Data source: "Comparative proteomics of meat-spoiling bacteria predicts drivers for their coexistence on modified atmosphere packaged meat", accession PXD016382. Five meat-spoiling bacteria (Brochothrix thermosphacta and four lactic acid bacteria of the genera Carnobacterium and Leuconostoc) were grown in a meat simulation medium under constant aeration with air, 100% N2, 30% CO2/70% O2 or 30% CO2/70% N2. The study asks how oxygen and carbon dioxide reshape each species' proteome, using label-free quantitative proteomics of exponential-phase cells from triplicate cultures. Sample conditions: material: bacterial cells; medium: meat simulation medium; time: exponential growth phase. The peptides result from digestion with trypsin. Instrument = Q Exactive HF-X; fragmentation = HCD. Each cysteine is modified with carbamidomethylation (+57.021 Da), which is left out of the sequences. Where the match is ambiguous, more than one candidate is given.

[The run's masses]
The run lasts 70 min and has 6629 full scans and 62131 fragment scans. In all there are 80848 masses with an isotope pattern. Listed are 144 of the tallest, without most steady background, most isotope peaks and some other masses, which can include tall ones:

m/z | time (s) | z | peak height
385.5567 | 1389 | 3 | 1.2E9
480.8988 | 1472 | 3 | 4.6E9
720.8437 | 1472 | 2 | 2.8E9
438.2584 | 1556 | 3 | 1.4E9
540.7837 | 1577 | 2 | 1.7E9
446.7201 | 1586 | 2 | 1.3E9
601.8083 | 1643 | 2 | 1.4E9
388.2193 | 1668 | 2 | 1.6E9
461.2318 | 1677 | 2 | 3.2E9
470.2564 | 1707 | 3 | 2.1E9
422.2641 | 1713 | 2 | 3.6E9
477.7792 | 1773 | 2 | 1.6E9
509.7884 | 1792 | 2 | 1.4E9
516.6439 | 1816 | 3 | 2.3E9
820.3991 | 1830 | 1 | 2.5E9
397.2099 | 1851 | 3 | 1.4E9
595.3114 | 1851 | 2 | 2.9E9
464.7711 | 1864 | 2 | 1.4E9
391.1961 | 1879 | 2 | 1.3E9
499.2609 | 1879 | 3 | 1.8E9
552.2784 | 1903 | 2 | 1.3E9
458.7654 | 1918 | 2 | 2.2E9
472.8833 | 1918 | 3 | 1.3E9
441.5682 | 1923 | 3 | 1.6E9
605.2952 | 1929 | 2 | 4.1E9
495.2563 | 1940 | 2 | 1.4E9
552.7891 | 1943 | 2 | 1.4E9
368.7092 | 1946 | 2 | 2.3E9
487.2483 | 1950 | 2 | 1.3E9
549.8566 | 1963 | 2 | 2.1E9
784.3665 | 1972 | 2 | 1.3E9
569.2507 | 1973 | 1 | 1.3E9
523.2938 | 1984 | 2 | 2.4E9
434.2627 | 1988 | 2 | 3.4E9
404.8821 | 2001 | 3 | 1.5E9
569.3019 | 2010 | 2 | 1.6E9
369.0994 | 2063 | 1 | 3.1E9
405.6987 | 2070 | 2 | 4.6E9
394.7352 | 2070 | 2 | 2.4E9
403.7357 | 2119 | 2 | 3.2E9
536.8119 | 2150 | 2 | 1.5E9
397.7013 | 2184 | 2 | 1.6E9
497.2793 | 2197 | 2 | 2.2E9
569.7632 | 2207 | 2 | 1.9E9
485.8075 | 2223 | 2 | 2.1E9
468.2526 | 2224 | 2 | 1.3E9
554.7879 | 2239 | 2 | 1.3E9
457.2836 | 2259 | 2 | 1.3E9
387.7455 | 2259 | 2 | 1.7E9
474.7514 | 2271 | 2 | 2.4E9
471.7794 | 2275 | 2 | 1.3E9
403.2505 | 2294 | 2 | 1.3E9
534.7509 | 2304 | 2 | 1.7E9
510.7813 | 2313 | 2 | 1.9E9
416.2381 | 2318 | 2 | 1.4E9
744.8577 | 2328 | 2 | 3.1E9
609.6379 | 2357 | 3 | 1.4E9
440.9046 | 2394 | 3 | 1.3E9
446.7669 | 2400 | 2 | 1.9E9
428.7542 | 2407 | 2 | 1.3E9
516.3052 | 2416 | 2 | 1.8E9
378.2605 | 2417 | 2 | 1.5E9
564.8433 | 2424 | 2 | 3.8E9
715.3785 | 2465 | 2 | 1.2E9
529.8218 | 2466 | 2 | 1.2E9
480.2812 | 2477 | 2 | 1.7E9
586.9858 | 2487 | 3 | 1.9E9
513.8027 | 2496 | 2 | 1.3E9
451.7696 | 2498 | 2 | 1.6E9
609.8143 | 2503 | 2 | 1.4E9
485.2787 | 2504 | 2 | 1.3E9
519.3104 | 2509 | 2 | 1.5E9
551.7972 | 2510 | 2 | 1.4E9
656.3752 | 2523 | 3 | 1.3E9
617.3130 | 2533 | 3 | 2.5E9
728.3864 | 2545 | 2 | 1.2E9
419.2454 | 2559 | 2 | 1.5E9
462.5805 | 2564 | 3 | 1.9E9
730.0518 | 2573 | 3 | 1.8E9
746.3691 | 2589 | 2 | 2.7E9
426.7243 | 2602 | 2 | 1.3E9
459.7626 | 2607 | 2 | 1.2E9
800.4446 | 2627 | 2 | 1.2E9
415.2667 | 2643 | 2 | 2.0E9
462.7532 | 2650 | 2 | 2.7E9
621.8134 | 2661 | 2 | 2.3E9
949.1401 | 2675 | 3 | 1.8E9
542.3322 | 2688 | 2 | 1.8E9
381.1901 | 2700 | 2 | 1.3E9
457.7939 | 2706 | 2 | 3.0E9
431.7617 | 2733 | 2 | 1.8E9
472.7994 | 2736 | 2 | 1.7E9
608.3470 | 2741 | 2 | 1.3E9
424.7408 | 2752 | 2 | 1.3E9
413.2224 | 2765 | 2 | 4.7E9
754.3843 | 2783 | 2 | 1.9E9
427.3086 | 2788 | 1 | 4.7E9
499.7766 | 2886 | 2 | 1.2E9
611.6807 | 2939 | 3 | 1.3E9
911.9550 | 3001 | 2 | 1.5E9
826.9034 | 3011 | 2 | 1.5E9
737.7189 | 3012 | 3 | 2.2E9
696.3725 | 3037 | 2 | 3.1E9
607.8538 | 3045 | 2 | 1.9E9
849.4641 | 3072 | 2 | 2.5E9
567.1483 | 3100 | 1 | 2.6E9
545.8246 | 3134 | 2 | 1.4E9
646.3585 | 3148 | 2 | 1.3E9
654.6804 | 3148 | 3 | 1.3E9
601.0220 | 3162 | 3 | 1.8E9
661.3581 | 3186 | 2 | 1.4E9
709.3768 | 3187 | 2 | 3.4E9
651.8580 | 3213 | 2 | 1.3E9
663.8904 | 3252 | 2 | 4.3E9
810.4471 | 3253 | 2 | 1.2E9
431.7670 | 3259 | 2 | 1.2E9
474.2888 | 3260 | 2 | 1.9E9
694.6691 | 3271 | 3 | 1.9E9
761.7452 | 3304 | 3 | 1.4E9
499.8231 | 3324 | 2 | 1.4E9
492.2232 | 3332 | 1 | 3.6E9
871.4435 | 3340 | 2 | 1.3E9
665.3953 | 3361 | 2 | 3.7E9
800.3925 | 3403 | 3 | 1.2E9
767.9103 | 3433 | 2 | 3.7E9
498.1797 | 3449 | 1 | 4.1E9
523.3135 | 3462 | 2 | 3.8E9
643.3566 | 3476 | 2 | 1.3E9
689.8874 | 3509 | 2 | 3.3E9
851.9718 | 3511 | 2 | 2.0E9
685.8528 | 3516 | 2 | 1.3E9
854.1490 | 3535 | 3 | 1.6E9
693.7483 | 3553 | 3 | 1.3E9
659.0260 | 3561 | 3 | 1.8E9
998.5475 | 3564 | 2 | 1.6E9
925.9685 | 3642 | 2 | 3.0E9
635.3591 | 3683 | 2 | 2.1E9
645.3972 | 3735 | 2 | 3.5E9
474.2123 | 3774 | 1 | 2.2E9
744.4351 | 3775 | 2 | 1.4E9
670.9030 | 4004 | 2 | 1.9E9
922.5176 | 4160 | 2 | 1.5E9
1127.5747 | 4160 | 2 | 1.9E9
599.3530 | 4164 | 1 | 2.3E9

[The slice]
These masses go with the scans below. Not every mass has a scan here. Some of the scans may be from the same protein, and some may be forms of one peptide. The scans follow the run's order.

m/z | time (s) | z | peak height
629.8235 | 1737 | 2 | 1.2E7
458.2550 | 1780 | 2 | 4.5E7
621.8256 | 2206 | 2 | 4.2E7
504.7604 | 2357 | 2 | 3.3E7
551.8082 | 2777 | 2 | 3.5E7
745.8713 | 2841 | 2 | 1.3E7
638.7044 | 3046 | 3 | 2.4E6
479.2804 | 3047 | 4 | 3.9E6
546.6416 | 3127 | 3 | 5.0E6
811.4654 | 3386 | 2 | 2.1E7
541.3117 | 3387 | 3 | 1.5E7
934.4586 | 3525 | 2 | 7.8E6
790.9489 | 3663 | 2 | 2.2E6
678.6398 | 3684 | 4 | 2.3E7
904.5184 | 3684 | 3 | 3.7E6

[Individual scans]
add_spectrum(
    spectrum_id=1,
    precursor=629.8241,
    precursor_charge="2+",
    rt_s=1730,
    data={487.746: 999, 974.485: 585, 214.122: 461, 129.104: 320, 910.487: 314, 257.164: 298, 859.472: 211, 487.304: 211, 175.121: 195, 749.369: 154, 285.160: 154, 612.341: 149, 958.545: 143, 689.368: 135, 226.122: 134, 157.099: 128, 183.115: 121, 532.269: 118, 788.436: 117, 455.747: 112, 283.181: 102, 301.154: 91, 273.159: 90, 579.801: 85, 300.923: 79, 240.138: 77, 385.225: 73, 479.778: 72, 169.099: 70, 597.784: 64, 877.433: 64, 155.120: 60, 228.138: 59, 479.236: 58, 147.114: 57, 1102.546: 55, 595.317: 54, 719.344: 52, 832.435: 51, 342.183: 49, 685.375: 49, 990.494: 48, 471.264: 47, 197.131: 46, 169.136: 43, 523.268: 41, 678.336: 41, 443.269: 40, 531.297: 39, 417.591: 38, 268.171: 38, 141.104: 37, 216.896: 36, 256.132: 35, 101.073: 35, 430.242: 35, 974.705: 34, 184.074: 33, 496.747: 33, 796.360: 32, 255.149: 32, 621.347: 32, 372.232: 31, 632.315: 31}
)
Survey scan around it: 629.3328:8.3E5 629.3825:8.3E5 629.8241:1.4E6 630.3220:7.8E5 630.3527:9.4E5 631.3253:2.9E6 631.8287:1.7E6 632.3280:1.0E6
Annotation: 101.073 [immonium Q] | 129.104 [a2+] | 141.104 [int(AP-CO)] | 157.099 [b2+] | 169.099 [int(AP)] | 175.121 [y1+] | 214.122 [b3+] | 226.122 [int(PQ)] | 228.138 [int(QV)] | 257.164 [y2-NH3+] | 285.160 [b4+] | 385.225 [y3-NH3+] | 455.747 [y8-CH4SO++] | 479.236 [y8-NH3++] | 487.746 [y8++] | 523.268 [y9++] | 531.297 [y4+] | 678.336 [y5+] | 685.375 [y6-CH4SO+] | 749.369 [y6+] | 877.433 [y7+] | 910.487 [y8-CH4SO+] | 974.485 [y8+] | 1102.546 [y10+]
Best hit: GVGAPQAM[+15.9949]EQVR, almost certain, 99%
Source protein: 2-succinyl-5-enolpyruvyl-6-hydroxy-3-cyclohexene-1-carboxylate synthase (menD, A0AAW9JUB2)

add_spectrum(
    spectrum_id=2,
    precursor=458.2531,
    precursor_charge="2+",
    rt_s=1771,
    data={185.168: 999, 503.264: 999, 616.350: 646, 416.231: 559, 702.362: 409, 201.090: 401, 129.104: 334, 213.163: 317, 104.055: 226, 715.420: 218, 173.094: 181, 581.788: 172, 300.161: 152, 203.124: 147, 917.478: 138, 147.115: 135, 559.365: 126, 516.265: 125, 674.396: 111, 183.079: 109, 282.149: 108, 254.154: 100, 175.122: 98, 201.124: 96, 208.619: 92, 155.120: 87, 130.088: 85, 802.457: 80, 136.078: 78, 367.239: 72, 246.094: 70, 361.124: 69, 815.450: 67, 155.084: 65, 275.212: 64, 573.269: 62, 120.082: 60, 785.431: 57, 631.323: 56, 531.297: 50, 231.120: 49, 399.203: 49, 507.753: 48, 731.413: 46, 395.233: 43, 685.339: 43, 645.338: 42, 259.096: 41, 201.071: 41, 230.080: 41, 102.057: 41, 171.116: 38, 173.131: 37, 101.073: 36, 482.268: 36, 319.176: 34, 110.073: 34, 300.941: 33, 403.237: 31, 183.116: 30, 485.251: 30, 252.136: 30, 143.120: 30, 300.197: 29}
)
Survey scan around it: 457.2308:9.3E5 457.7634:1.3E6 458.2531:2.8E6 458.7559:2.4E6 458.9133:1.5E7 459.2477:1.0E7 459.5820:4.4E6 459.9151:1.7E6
Annotation: 102.057 [a1+] | 143.120 [int(AV-CO)] | 155.084 [int(PG)] | 171.116 [int(AV)] | 173.094 [a2+] | 175.122 [y1+] | 183.079 [b2-H2O+] | 201.090 [b2+] | 208.619 [y4++] | 252.136 [y5++] | 282.149 [b3-H2O+] | 300.161 [b3+] | 300.197 [int(VIS)] | 319.176 [y3+] | 395.233 [b4-H2O+] | 399.203 [y4-NH3+] | 416.231 [y4+] | 482.268 [b5-H2O+] | 485.251 [y5-H2O+] | 503.264 [y5+] | 616.350 [y6+] | 715.420 [y7+]
Best hit: EAVISPGSR, almost certain, 99%
Source protein: 2-succinyl-5-enolpyruvyl-6-hydroxy-3-cyclohexene-1-carboxylate synthase (menD, A0AAW9JUB2)
Probable second peptide in the scan: VLGNGAVER/2 at m/z 457.76, with 213.163 [b2+] | 403.237 [y3+] | 531.297 [y5+] | 645.338 [y6+] | 702.362 [y7+] | 815.450 [y8+]

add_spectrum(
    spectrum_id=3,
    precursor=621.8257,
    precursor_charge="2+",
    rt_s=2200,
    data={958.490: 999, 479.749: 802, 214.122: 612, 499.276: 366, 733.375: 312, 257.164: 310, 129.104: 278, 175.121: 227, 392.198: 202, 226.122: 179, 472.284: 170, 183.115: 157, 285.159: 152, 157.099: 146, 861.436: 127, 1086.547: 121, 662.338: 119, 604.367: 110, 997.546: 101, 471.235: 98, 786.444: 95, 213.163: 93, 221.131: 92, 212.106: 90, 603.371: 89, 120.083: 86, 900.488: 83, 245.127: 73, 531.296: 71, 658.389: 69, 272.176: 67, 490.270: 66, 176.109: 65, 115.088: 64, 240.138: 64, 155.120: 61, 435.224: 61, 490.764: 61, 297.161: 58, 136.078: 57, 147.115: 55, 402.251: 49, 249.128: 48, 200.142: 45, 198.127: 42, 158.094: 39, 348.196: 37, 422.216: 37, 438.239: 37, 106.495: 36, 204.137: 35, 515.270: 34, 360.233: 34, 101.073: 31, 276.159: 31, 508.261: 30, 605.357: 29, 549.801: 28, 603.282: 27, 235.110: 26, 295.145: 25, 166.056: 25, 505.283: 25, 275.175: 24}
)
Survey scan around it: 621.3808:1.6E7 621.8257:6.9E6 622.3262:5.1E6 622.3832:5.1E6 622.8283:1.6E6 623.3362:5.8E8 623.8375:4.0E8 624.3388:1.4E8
Against scan 1, the neutral mass is about 16.00 Da lighter. Shared peaks include scan 1's b2+, b3+, b4+, y1+ and y4+. Shifted by that mass, divided by the ion's charge: that scan's y5+ to 662.338, y6+ to 733.375, y7+ to 861.436, y8+ to 958.490, y8++ to 479.749.
Annotation: 101.073 [immonium Q] | 129.104 [a2+] | 157.099 [b2+] | 158.094 [y1-NH3+] | 175.121 [y1+] | 198.127 [int(PQ-CO)] | 214.122 [b3+] | 226.122 [int(PQ)] | 257.164 [y2-NH3+] | 285.159 [b4+] | 297.161 [int(APQ)] | 402.251 [y3+] | 422.216 [y7-H2O++] | 471.235 [y8-NH3++] | 479.749 [y8++] | 515.270 [y9++] | 531.296 [y4+] | 662.338 [y5+] | 733.375 [y6+] | 861.436 [y7+] | 958.490 [y8+] | 1086.547 [y10+]
Best hit: GVGAPQAMEQVR, almost certain, 99%
Source protein: 2-succinyl-5-enolpyruvyl-6-hydroxy-3-cyclohexene-1-carboxylate synthase (menD, A0AAW9JUB2)

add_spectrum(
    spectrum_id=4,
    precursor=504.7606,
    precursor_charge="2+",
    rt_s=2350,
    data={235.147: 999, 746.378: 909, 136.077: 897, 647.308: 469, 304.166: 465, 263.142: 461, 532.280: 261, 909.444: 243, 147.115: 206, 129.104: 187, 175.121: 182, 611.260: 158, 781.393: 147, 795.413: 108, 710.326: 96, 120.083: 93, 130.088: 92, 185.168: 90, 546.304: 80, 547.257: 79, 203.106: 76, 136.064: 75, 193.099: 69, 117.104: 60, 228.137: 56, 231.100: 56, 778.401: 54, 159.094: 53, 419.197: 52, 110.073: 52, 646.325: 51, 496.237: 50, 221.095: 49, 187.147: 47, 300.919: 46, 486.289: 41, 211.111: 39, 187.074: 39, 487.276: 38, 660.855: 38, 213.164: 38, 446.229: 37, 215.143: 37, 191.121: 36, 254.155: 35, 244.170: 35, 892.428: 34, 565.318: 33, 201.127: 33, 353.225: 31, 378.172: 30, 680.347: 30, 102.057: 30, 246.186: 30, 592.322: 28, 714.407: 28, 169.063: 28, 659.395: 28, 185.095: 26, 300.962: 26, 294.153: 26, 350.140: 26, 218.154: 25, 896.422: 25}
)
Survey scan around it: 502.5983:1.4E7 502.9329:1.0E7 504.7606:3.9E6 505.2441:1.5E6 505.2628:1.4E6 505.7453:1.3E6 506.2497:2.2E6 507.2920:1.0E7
Annotation: 102.057 [immonium E] | 136.077 [immonium Y] | 175.121 [y1+] | 235.147 [a2+] | 263.142 [b2+] | 304.166 [y2+] | 378.172 [int(YVD)] | 419.197 [y3+] | 532.280 [y4+] | 647.308 [y5+] | 746.378 [y6+] | 909.444 [y7+]
Best hit: VYVDIDER, almost certain, 99%
Source protein: 2-succinyl-5-enolpyruvyl-6-hydroxy-3-cyclohexene-1-carboxylate synthase (menD, A0AAW9JUB2)

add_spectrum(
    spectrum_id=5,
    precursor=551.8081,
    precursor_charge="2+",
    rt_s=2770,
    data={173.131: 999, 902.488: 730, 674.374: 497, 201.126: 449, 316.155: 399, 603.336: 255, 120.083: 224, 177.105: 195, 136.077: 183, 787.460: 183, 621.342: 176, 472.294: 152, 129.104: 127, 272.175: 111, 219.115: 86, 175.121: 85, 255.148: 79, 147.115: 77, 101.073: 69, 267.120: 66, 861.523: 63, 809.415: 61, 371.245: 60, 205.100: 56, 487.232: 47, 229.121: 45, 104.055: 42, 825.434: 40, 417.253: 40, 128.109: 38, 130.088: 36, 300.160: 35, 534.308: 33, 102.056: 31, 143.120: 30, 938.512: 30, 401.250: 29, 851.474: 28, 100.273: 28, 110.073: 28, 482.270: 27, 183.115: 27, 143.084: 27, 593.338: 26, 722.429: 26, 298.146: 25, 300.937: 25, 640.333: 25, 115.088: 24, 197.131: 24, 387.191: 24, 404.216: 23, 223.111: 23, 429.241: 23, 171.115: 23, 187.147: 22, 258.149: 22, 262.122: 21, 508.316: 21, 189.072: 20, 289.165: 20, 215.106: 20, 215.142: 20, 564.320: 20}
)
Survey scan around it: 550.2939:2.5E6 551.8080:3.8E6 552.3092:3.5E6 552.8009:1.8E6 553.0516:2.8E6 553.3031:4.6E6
Annotation: 104.055 [immonium M] | 173.131 [a2+] | 175.121 [y1+] | 183.115 [b2-H2O+] | 197.131 [int(VP)] | 201.126 [b2+] | 215.106 [int(VD)] | 229.121 [int(DI)] | 255.148 [y2-NH3+] | 272.175 [y2+] | 298.146 [b3-H2O+] | 300.160 [int(DIA)] | 316.155 [b3+] | 371.245 [y3+] | 429.241 [b4+] | 472.294 [y4+] | 482.270 [b5-H2O+] | 603.336 [y5+] | 674.374 [y6+] | 787.460 [y7+] | 902.488 [y8+]
Best hit: TVDIAMTVPR, almost certain, 99%
Source protein: 2-succinyl-5-enolpyruvyl-6-hydroxy-3-cyclohexene-1-carboxylate synthase (menD, A0AAW9JUB2)

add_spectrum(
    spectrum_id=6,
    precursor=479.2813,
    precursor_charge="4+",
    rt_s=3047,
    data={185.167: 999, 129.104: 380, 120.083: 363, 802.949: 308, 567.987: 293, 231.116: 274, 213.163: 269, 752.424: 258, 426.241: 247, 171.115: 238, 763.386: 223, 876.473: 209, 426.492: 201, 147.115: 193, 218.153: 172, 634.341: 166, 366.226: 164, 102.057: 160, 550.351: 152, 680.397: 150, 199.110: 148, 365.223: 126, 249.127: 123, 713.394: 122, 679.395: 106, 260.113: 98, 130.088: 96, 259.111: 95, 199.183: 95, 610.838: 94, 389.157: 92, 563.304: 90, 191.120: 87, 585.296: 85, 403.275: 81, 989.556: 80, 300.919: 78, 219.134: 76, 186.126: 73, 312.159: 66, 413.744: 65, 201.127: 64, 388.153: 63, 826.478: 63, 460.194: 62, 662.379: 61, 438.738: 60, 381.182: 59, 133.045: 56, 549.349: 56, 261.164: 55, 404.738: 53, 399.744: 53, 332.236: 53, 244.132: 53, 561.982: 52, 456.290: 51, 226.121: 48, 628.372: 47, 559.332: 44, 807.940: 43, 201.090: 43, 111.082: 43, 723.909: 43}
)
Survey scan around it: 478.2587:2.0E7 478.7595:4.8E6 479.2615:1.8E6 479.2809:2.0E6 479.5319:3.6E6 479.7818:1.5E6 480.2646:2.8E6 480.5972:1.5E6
Annotation: 102.057 [immonium E] | 129.104 [y1-H2O+] | 130.088 [y1-NH3+] | 133.045 [immonium C(cam)] | 147.115 [y1+] | 185.167 [a2+] | 213.163 [b2+] | 332.236 [y3+] | 403.275 [y4+] | 426.241 [y16++++] | 426.492 [y16++++ iso1] | 438.738 [y8++] | 559.332 [y10++] | 563.304 [y5+] | 567.987 [y16+++] | 585.296 [int(PTGTID)] | 634.341 [y6+] | 723.909 [y13++] | 752.424 [y14++] | 763.386 [y7+] | 802.949 [y15++] | 876.473 [y8+] | 989.556 [y9+]
Best hit: VIPTGTIDKIIEACAGKK, almost certain, 99%
Source protein: 2-succinyl-5-enolpyruvyl-6-hydroxy-3-cyclohexene-1-carboxylate synthase (menD, A0AAW9JUB2)

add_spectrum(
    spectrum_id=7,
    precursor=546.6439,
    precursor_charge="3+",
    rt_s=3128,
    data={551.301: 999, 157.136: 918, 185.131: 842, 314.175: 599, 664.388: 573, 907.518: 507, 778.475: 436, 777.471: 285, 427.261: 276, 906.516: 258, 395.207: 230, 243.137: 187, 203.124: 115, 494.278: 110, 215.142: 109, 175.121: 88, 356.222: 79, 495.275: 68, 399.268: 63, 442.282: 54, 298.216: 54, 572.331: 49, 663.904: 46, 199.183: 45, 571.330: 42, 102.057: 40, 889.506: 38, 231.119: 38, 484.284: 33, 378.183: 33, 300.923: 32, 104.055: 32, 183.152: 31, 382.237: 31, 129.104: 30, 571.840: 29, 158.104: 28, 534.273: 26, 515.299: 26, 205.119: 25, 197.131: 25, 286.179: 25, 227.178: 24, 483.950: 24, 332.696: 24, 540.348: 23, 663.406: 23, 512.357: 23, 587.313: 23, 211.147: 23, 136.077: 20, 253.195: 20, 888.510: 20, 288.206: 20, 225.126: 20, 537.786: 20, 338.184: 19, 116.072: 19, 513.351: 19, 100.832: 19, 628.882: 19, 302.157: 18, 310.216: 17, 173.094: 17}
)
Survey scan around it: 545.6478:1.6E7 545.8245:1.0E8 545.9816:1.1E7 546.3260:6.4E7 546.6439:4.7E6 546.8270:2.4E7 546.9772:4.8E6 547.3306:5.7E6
Annotation: 104.055 [immonium M] | 129.104 [y1-H2O+]
Best hit: STPLALLM[+15.9949]AEHPTLK, about even, 60%
Source protein: 2-succinyl-5-enolpyruvyl-6-hydroxy-3-cyclohexene-1-carboxylate synthase (menD, A0AAW9JUB2), if the peptide is right

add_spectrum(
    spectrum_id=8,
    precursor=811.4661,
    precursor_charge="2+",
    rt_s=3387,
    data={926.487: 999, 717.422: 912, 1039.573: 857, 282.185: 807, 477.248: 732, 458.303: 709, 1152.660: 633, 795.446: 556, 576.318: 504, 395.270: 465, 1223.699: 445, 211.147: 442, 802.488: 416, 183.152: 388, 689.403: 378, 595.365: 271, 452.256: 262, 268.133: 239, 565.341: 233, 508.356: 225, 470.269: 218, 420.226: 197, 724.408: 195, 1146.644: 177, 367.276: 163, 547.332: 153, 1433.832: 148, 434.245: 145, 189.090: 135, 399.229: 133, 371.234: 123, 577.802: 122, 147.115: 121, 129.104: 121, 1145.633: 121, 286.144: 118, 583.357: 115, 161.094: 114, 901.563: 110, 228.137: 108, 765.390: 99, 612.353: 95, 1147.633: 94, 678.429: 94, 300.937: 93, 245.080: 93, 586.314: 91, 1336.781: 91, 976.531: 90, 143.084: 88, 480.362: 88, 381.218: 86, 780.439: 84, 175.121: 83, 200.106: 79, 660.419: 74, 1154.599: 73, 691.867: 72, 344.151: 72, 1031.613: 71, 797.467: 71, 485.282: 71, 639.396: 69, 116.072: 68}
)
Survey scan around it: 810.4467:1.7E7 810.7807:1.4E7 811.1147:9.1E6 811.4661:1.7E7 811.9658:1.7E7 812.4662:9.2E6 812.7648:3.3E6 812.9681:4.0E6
Annotation: 129.104 [y1-H2O+] | 147.115 [y1+] | 161.094 [a2+] | 183.152 [int(PL-CO)] | 189.090 [b2+] | 211.147 [int(PL)] | 268.133 [b3-H2O+] | 282.185 [int(PLA)] | 286.144 [b3+] | 371.234 [a4+] | 381.218 [b4-H2O+] | 395.270 [int(PLAL)] | 399.229 [b4+] | 452.256 [b5-H2O+] | 458.303 [y4+] | 470.269 [b5+] | 508.356 [int(PLALL)] | 565.341 [b6-H2O+] | 583.357 [b6+] | 595.365 [y5+] | 612.353 [y11++] | 639.396 [int(PLALLM)] | 678.429 [b7-H2O+] | 717.422 [y13++] | 724.408 [y6+] | 795.446 [y7+] | 926.487 [y8+] | 1039.573 [y9+] | 1152.660 [y10+] | 1223.699 [y11+] | 1336.781 [y12+] | 1433.832 [y13+]
Best hit: STPLALLMAEHPTLK, almost certain, 99%
Source protein: 2-succinyl-5-enolpyruvyl-6-hydroxy-3-cyclohexene-1-carboxylate synthase (menD, A0AAW9JUB2)

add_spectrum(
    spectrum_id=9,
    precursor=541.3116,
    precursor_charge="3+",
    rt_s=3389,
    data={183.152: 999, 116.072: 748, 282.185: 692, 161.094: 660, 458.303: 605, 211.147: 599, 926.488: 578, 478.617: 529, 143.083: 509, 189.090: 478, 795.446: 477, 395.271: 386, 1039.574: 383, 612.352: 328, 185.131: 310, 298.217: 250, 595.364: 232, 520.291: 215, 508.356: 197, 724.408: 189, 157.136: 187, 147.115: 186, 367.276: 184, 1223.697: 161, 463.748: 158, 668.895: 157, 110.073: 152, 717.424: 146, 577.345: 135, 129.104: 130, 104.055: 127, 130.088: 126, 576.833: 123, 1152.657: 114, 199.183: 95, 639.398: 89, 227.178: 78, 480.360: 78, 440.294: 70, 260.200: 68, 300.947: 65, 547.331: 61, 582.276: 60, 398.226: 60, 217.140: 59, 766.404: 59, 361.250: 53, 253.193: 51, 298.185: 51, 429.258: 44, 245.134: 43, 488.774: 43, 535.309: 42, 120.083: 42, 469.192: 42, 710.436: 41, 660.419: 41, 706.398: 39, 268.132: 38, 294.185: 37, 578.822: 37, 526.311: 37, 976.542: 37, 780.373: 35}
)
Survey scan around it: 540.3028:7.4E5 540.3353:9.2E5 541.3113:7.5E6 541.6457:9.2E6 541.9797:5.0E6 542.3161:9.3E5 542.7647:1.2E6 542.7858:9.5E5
Same neutral mass as scan 8, in a different charge state and at about the same time. Shared peaks include that scan's y6+, y7+, y8+, y9+, y10+, y11+, y11++ and y13++.
Annotation: 104.055 [immonium M] | 110.073 [immonium H] | 129.104 [y1-H2O+] | 130.088 [y1-NH3+] | 147.115 [y1+] | 157.136 [int(LA-CO)] | 161.094 [a2+] | 183.152 [int(PL-CO)] | 185.131 [int(LA)] | 189.090 [b2+] | 199.183 [int(LL-CO)] | 211.147 [int(PL)] | 217.140 [int(LM-CO)] | 227.178 [int(LL)] | 245.134 [int(LM)] | 260.200 [y2+] | 268.132 [b3-H2O+] | 282.185 [int(PLA)] | 298.185 [y5++] | 298.217 [int(LAL)] | 361.250 [y3+] | 395.271 [int(PLAL)] | 398.226 [y7++] | 429.258 [int(ALLM)] | 440.294 [y4-H2O+] | 458.303 [y4+] | 463.748 [y8++] | 469.192 [int(MAEH)] | 478.617 [y13+++] | 508.356 [int(PLALL)] | 520.291 [y9++] | 535.309 [precursor-H2O+++] | 576.833 [y10++] | 595.364 [y5+] | 612.352 [y11++] | 639.398 [int(PLALLM)] | 668.895 [y12++] | 706.398 [y6-H2O+] | 717.424 [y13++] | 724.408 [y6+] | 795.446 [y7+] | 926.488 [y8+] | 1039.574 [y9+] | 1152.657 [y10+] | 1223.697 [y11+]
Best hit: STPLALLMAEHPTLK, almost certain, 99%
Source protein: 2-succinyl-5-enolpyruvyl-6-hydroxy-3-cyclohexene-1-carboxylate synthase (menD, A0AAW9JUB2)

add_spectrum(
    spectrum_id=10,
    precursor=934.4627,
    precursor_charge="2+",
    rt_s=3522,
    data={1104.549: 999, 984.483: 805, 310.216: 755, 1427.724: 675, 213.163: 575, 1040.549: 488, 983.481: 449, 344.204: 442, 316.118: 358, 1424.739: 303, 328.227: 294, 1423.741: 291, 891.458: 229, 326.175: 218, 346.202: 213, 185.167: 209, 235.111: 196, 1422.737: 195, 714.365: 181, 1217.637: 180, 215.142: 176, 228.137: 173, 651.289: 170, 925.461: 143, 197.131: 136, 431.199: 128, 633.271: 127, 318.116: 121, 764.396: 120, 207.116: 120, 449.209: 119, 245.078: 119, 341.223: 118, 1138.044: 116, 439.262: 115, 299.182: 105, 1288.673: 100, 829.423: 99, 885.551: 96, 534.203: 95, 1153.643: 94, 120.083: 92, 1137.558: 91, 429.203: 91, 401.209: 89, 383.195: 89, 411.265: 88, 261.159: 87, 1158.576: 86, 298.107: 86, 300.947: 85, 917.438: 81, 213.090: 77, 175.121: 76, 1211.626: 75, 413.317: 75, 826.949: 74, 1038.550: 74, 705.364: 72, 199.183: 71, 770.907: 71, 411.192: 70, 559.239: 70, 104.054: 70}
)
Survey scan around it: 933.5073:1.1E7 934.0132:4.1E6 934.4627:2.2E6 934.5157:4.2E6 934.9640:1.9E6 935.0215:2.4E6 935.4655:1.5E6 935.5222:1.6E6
Annotation: 104.054 [immonium M] | 120.083 [immonium F] | 175.121 [y1+] | 207.116 [a2+] | 235.111 [b2+] | 318.116 [int(DMA)] | 431.199 [b4-H2O+] | 449.209 [b4+] | 651.289 [b6+] | 925.461 [precursor-H2O++] | 1040.549 [y9-CH4SO+] | 1104.549 [y9+] | 1153.643 [y10-CH4SO+] | 1217.637 [y10+] | 1288.673 [y11+]
Best hit: SFVDMALPENSLEM[+15.9949]LR, highly likely, 90%
Source protein: 2-succinyl-5-enolpyruvyl-6-hydroxy-3-cyclohexene-1-carboxylate synthase (menD, A0AAW9JUB2)

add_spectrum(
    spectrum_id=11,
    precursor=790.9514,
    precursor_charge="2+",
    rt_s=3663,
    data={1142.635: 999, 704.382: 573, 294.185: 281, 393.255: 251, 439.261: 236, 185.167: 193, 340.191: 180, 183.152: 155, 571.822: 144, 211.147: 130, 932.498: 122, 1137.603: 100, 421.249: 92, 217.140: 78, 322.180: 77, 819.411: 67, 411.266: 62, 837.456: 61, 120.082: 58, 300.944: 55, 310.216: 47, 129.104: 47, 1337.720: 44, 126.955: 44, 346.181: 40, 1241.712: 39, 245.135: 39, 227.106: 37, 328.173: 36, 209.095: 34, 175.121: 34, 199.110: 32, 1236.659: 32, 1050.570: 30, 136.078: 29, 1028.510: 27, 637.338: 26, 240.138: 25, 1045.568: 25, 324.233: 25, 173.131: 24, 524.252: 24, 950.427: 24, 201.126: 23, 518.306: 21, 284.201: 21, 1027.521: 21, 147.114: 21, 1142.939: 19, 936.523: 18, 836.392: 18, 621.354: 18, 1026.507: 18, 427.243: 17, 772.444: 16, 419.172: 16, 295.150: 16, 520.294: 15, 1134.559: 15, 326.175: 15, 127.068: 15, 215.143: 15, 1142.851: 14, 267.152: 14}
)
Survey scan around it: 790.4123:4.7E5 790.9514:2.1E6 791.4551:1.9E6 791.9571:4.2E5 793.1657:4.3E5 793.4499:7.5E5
Annotation: 120.082 [immonium F] | 175.121 [y1+] | 183.152 [int(PL-CO)] | 199.110 [a2+] | 209.095 [b2-H2O+] | 211.147 [int(PL)] | 227.106 [b2+] | 310.216 [int(PLV)] | 322.180 [b3-H2O+] | 324.233 [int(PIL)] | 326.175 [int(LDP)] | 340.191 [b3+] | 411.266 [a4+] | 421.249 [b4-H2O+] | 439.261 [b4+] | 518.306 [b5-H2O+] | 520.294 [y4+] | 571.822 [y10++] | 621.354 [y11++] | 704.382 [y6+] | 819.411 [y7+] | 932.498 [y8+] | 1142.635 [y10+] | 1241.712 [y11+]
Best hit: EPLVPILDPSPFTR, almost certain, 99%
Source protein: 2-succinyl-5-enolpyruvyl-6-hydroxy-3-cyclohexene-1-carboxylate synthase (menD, A0AAW9JUB2)
Probable second peptide in the scan: MITVSNVSLLFSDR/2 at m/z 791.43, with 245.135 [b2+] | 346.181 [b3+] | 524.252 [y4+] | 637.338 [y5+] | 837.456 [y7+] | 936.523 [y8+] | 1050.570 [y9+] | 1137.603 [y10+] | 1337.720 [y12+]

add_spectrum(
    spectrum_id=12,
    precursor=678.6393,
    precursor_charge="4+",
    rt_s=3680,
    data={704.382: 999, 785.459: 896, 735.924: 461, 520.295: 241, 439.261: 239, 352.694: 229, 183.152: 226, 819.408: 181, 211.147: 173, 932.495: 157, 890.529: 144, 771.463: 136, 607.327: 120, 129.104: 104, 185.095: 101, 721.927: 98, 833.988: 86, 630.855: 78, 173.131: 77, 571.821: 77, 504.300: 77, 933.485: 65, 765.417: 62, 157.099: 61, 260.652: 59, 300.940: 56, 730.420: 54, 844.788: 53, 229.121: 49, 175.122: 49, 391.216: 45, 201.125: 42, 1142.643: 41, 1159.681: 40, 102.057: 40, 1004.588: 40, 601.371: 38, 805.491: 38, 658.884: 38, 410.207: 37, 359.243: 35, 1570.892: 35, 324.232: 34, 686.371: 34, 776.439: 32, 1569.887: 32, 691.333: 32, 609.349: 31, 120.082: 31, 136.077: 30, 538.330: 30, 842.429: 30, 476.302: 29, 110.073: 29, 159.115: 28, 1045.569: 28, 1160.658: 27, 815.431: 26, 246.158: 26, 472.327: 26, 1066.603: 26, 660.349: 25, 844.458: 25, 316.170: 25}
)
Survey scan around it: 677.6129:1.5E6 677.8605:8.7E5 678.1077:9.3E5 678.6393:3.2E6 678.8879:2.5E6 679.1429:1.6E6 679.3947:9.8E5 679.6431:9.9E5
Compared with scan 11, this peptide measures about 1130.64 Da heavier. Shared peaks include scan 11's y1+, y4+, y6+, y7+, y8+, y10+ and y10++.
Annotation: 102.057 [immonium E] | 110.073 [immonium H] | 120.082 [immonium F] | 157.099 [int(PS-CO)] | 175.122 [y1+] | 183.152 [int(PL-CO)] | 185.095 [int(PS)] | 201.125 [int(LD-CO)] | 211.147 [int(PL)] | 229.121 [int(LD)] | 260.652 [y4++] | 324.232 [int(PIL)] | 352.694 [y6++] | 391.216 [b4+] | 410.207 [y7++] | 439.261 [int(EPLV)] | 476.302 [a5+] | 504.300 [b5+] | 520.295 [y4+] | 571.821 [y10++] | 607.327 [y5+] | 630.855 [b11++] | 686.371 [y6-H2O+] | 704.382 [y6+] | 735.924 [b13++] | 765.417 [b7+] | 785.459 [b14++] | 819.408 [y7+] | 833.988 [b15++] | 844.458 [b8-H2O+] | 890.529 [b16++] | 932.495 [y8+] | 1004.588 [b18++] | 1045.569 [y9+] | 1142.643 [y10+]
Best hit: GPVHLNFPLREPLVPILDPSPFTR, almost certain, 99%
Source protein: 2-succinyl-5-enolpyruvyl-6-hydroxy-3-cyclohexene-1-carboxylate synthase (menD, A0AAW9JUB2)

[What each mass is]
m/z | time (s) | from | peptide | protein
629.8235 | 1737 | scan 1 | GVGAPQAM[+15.9949]EQVR | menD
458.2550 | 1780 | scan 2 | EAVISPGSR | menD
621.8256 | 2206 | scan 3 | GVGAPQAMEQVR | menD
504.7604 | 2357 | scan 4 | VYVDIDER | menD
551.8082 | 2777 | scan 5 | TVDIAMTVPR | menD
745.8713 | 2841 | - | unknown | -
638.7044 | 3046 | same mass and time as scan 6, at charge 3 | VIPTGTIDKIIEACAGKK | menD
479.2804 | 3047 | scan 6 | VIPTGTIDKIIEACAGKK | menD
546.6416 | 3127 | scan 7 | STPLALLM[+15.9949]AEHPTLK (uncertain) | menD, if the peptide is right
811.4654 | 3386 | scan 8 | STPLALLMAEHPTLK | menD
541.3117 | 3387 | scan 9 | STPLALLMAEHPTLK | menD
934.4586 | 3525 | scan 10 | SFVDMALPENSLEM[+15.9949]LR | menD
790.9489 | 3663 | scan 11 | EPLVPILDPSPFTR | menD
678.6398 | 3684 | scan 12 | GPVHLNFPLREPLVPILDPSPFTR | menD
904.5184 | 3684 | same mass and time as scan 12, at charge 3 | GPVHLNFPLREPLVPILDPSPFTR | menD

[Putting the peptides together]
- Scans 1, 2, 3, 4, 5, 6, 8, 9, 10, 11 and 12: 9 peptides of 2-succinyl-5-enolpyruvyl-6-hydroxy-3-cyclohexene-1-carboxylate synthase (menD, A0AAW9JUB2). These scans cover residues 26-57, 114-125, 133-148, 157-190 and 205-222 of its 579 residues. Scan 7 may belong here too.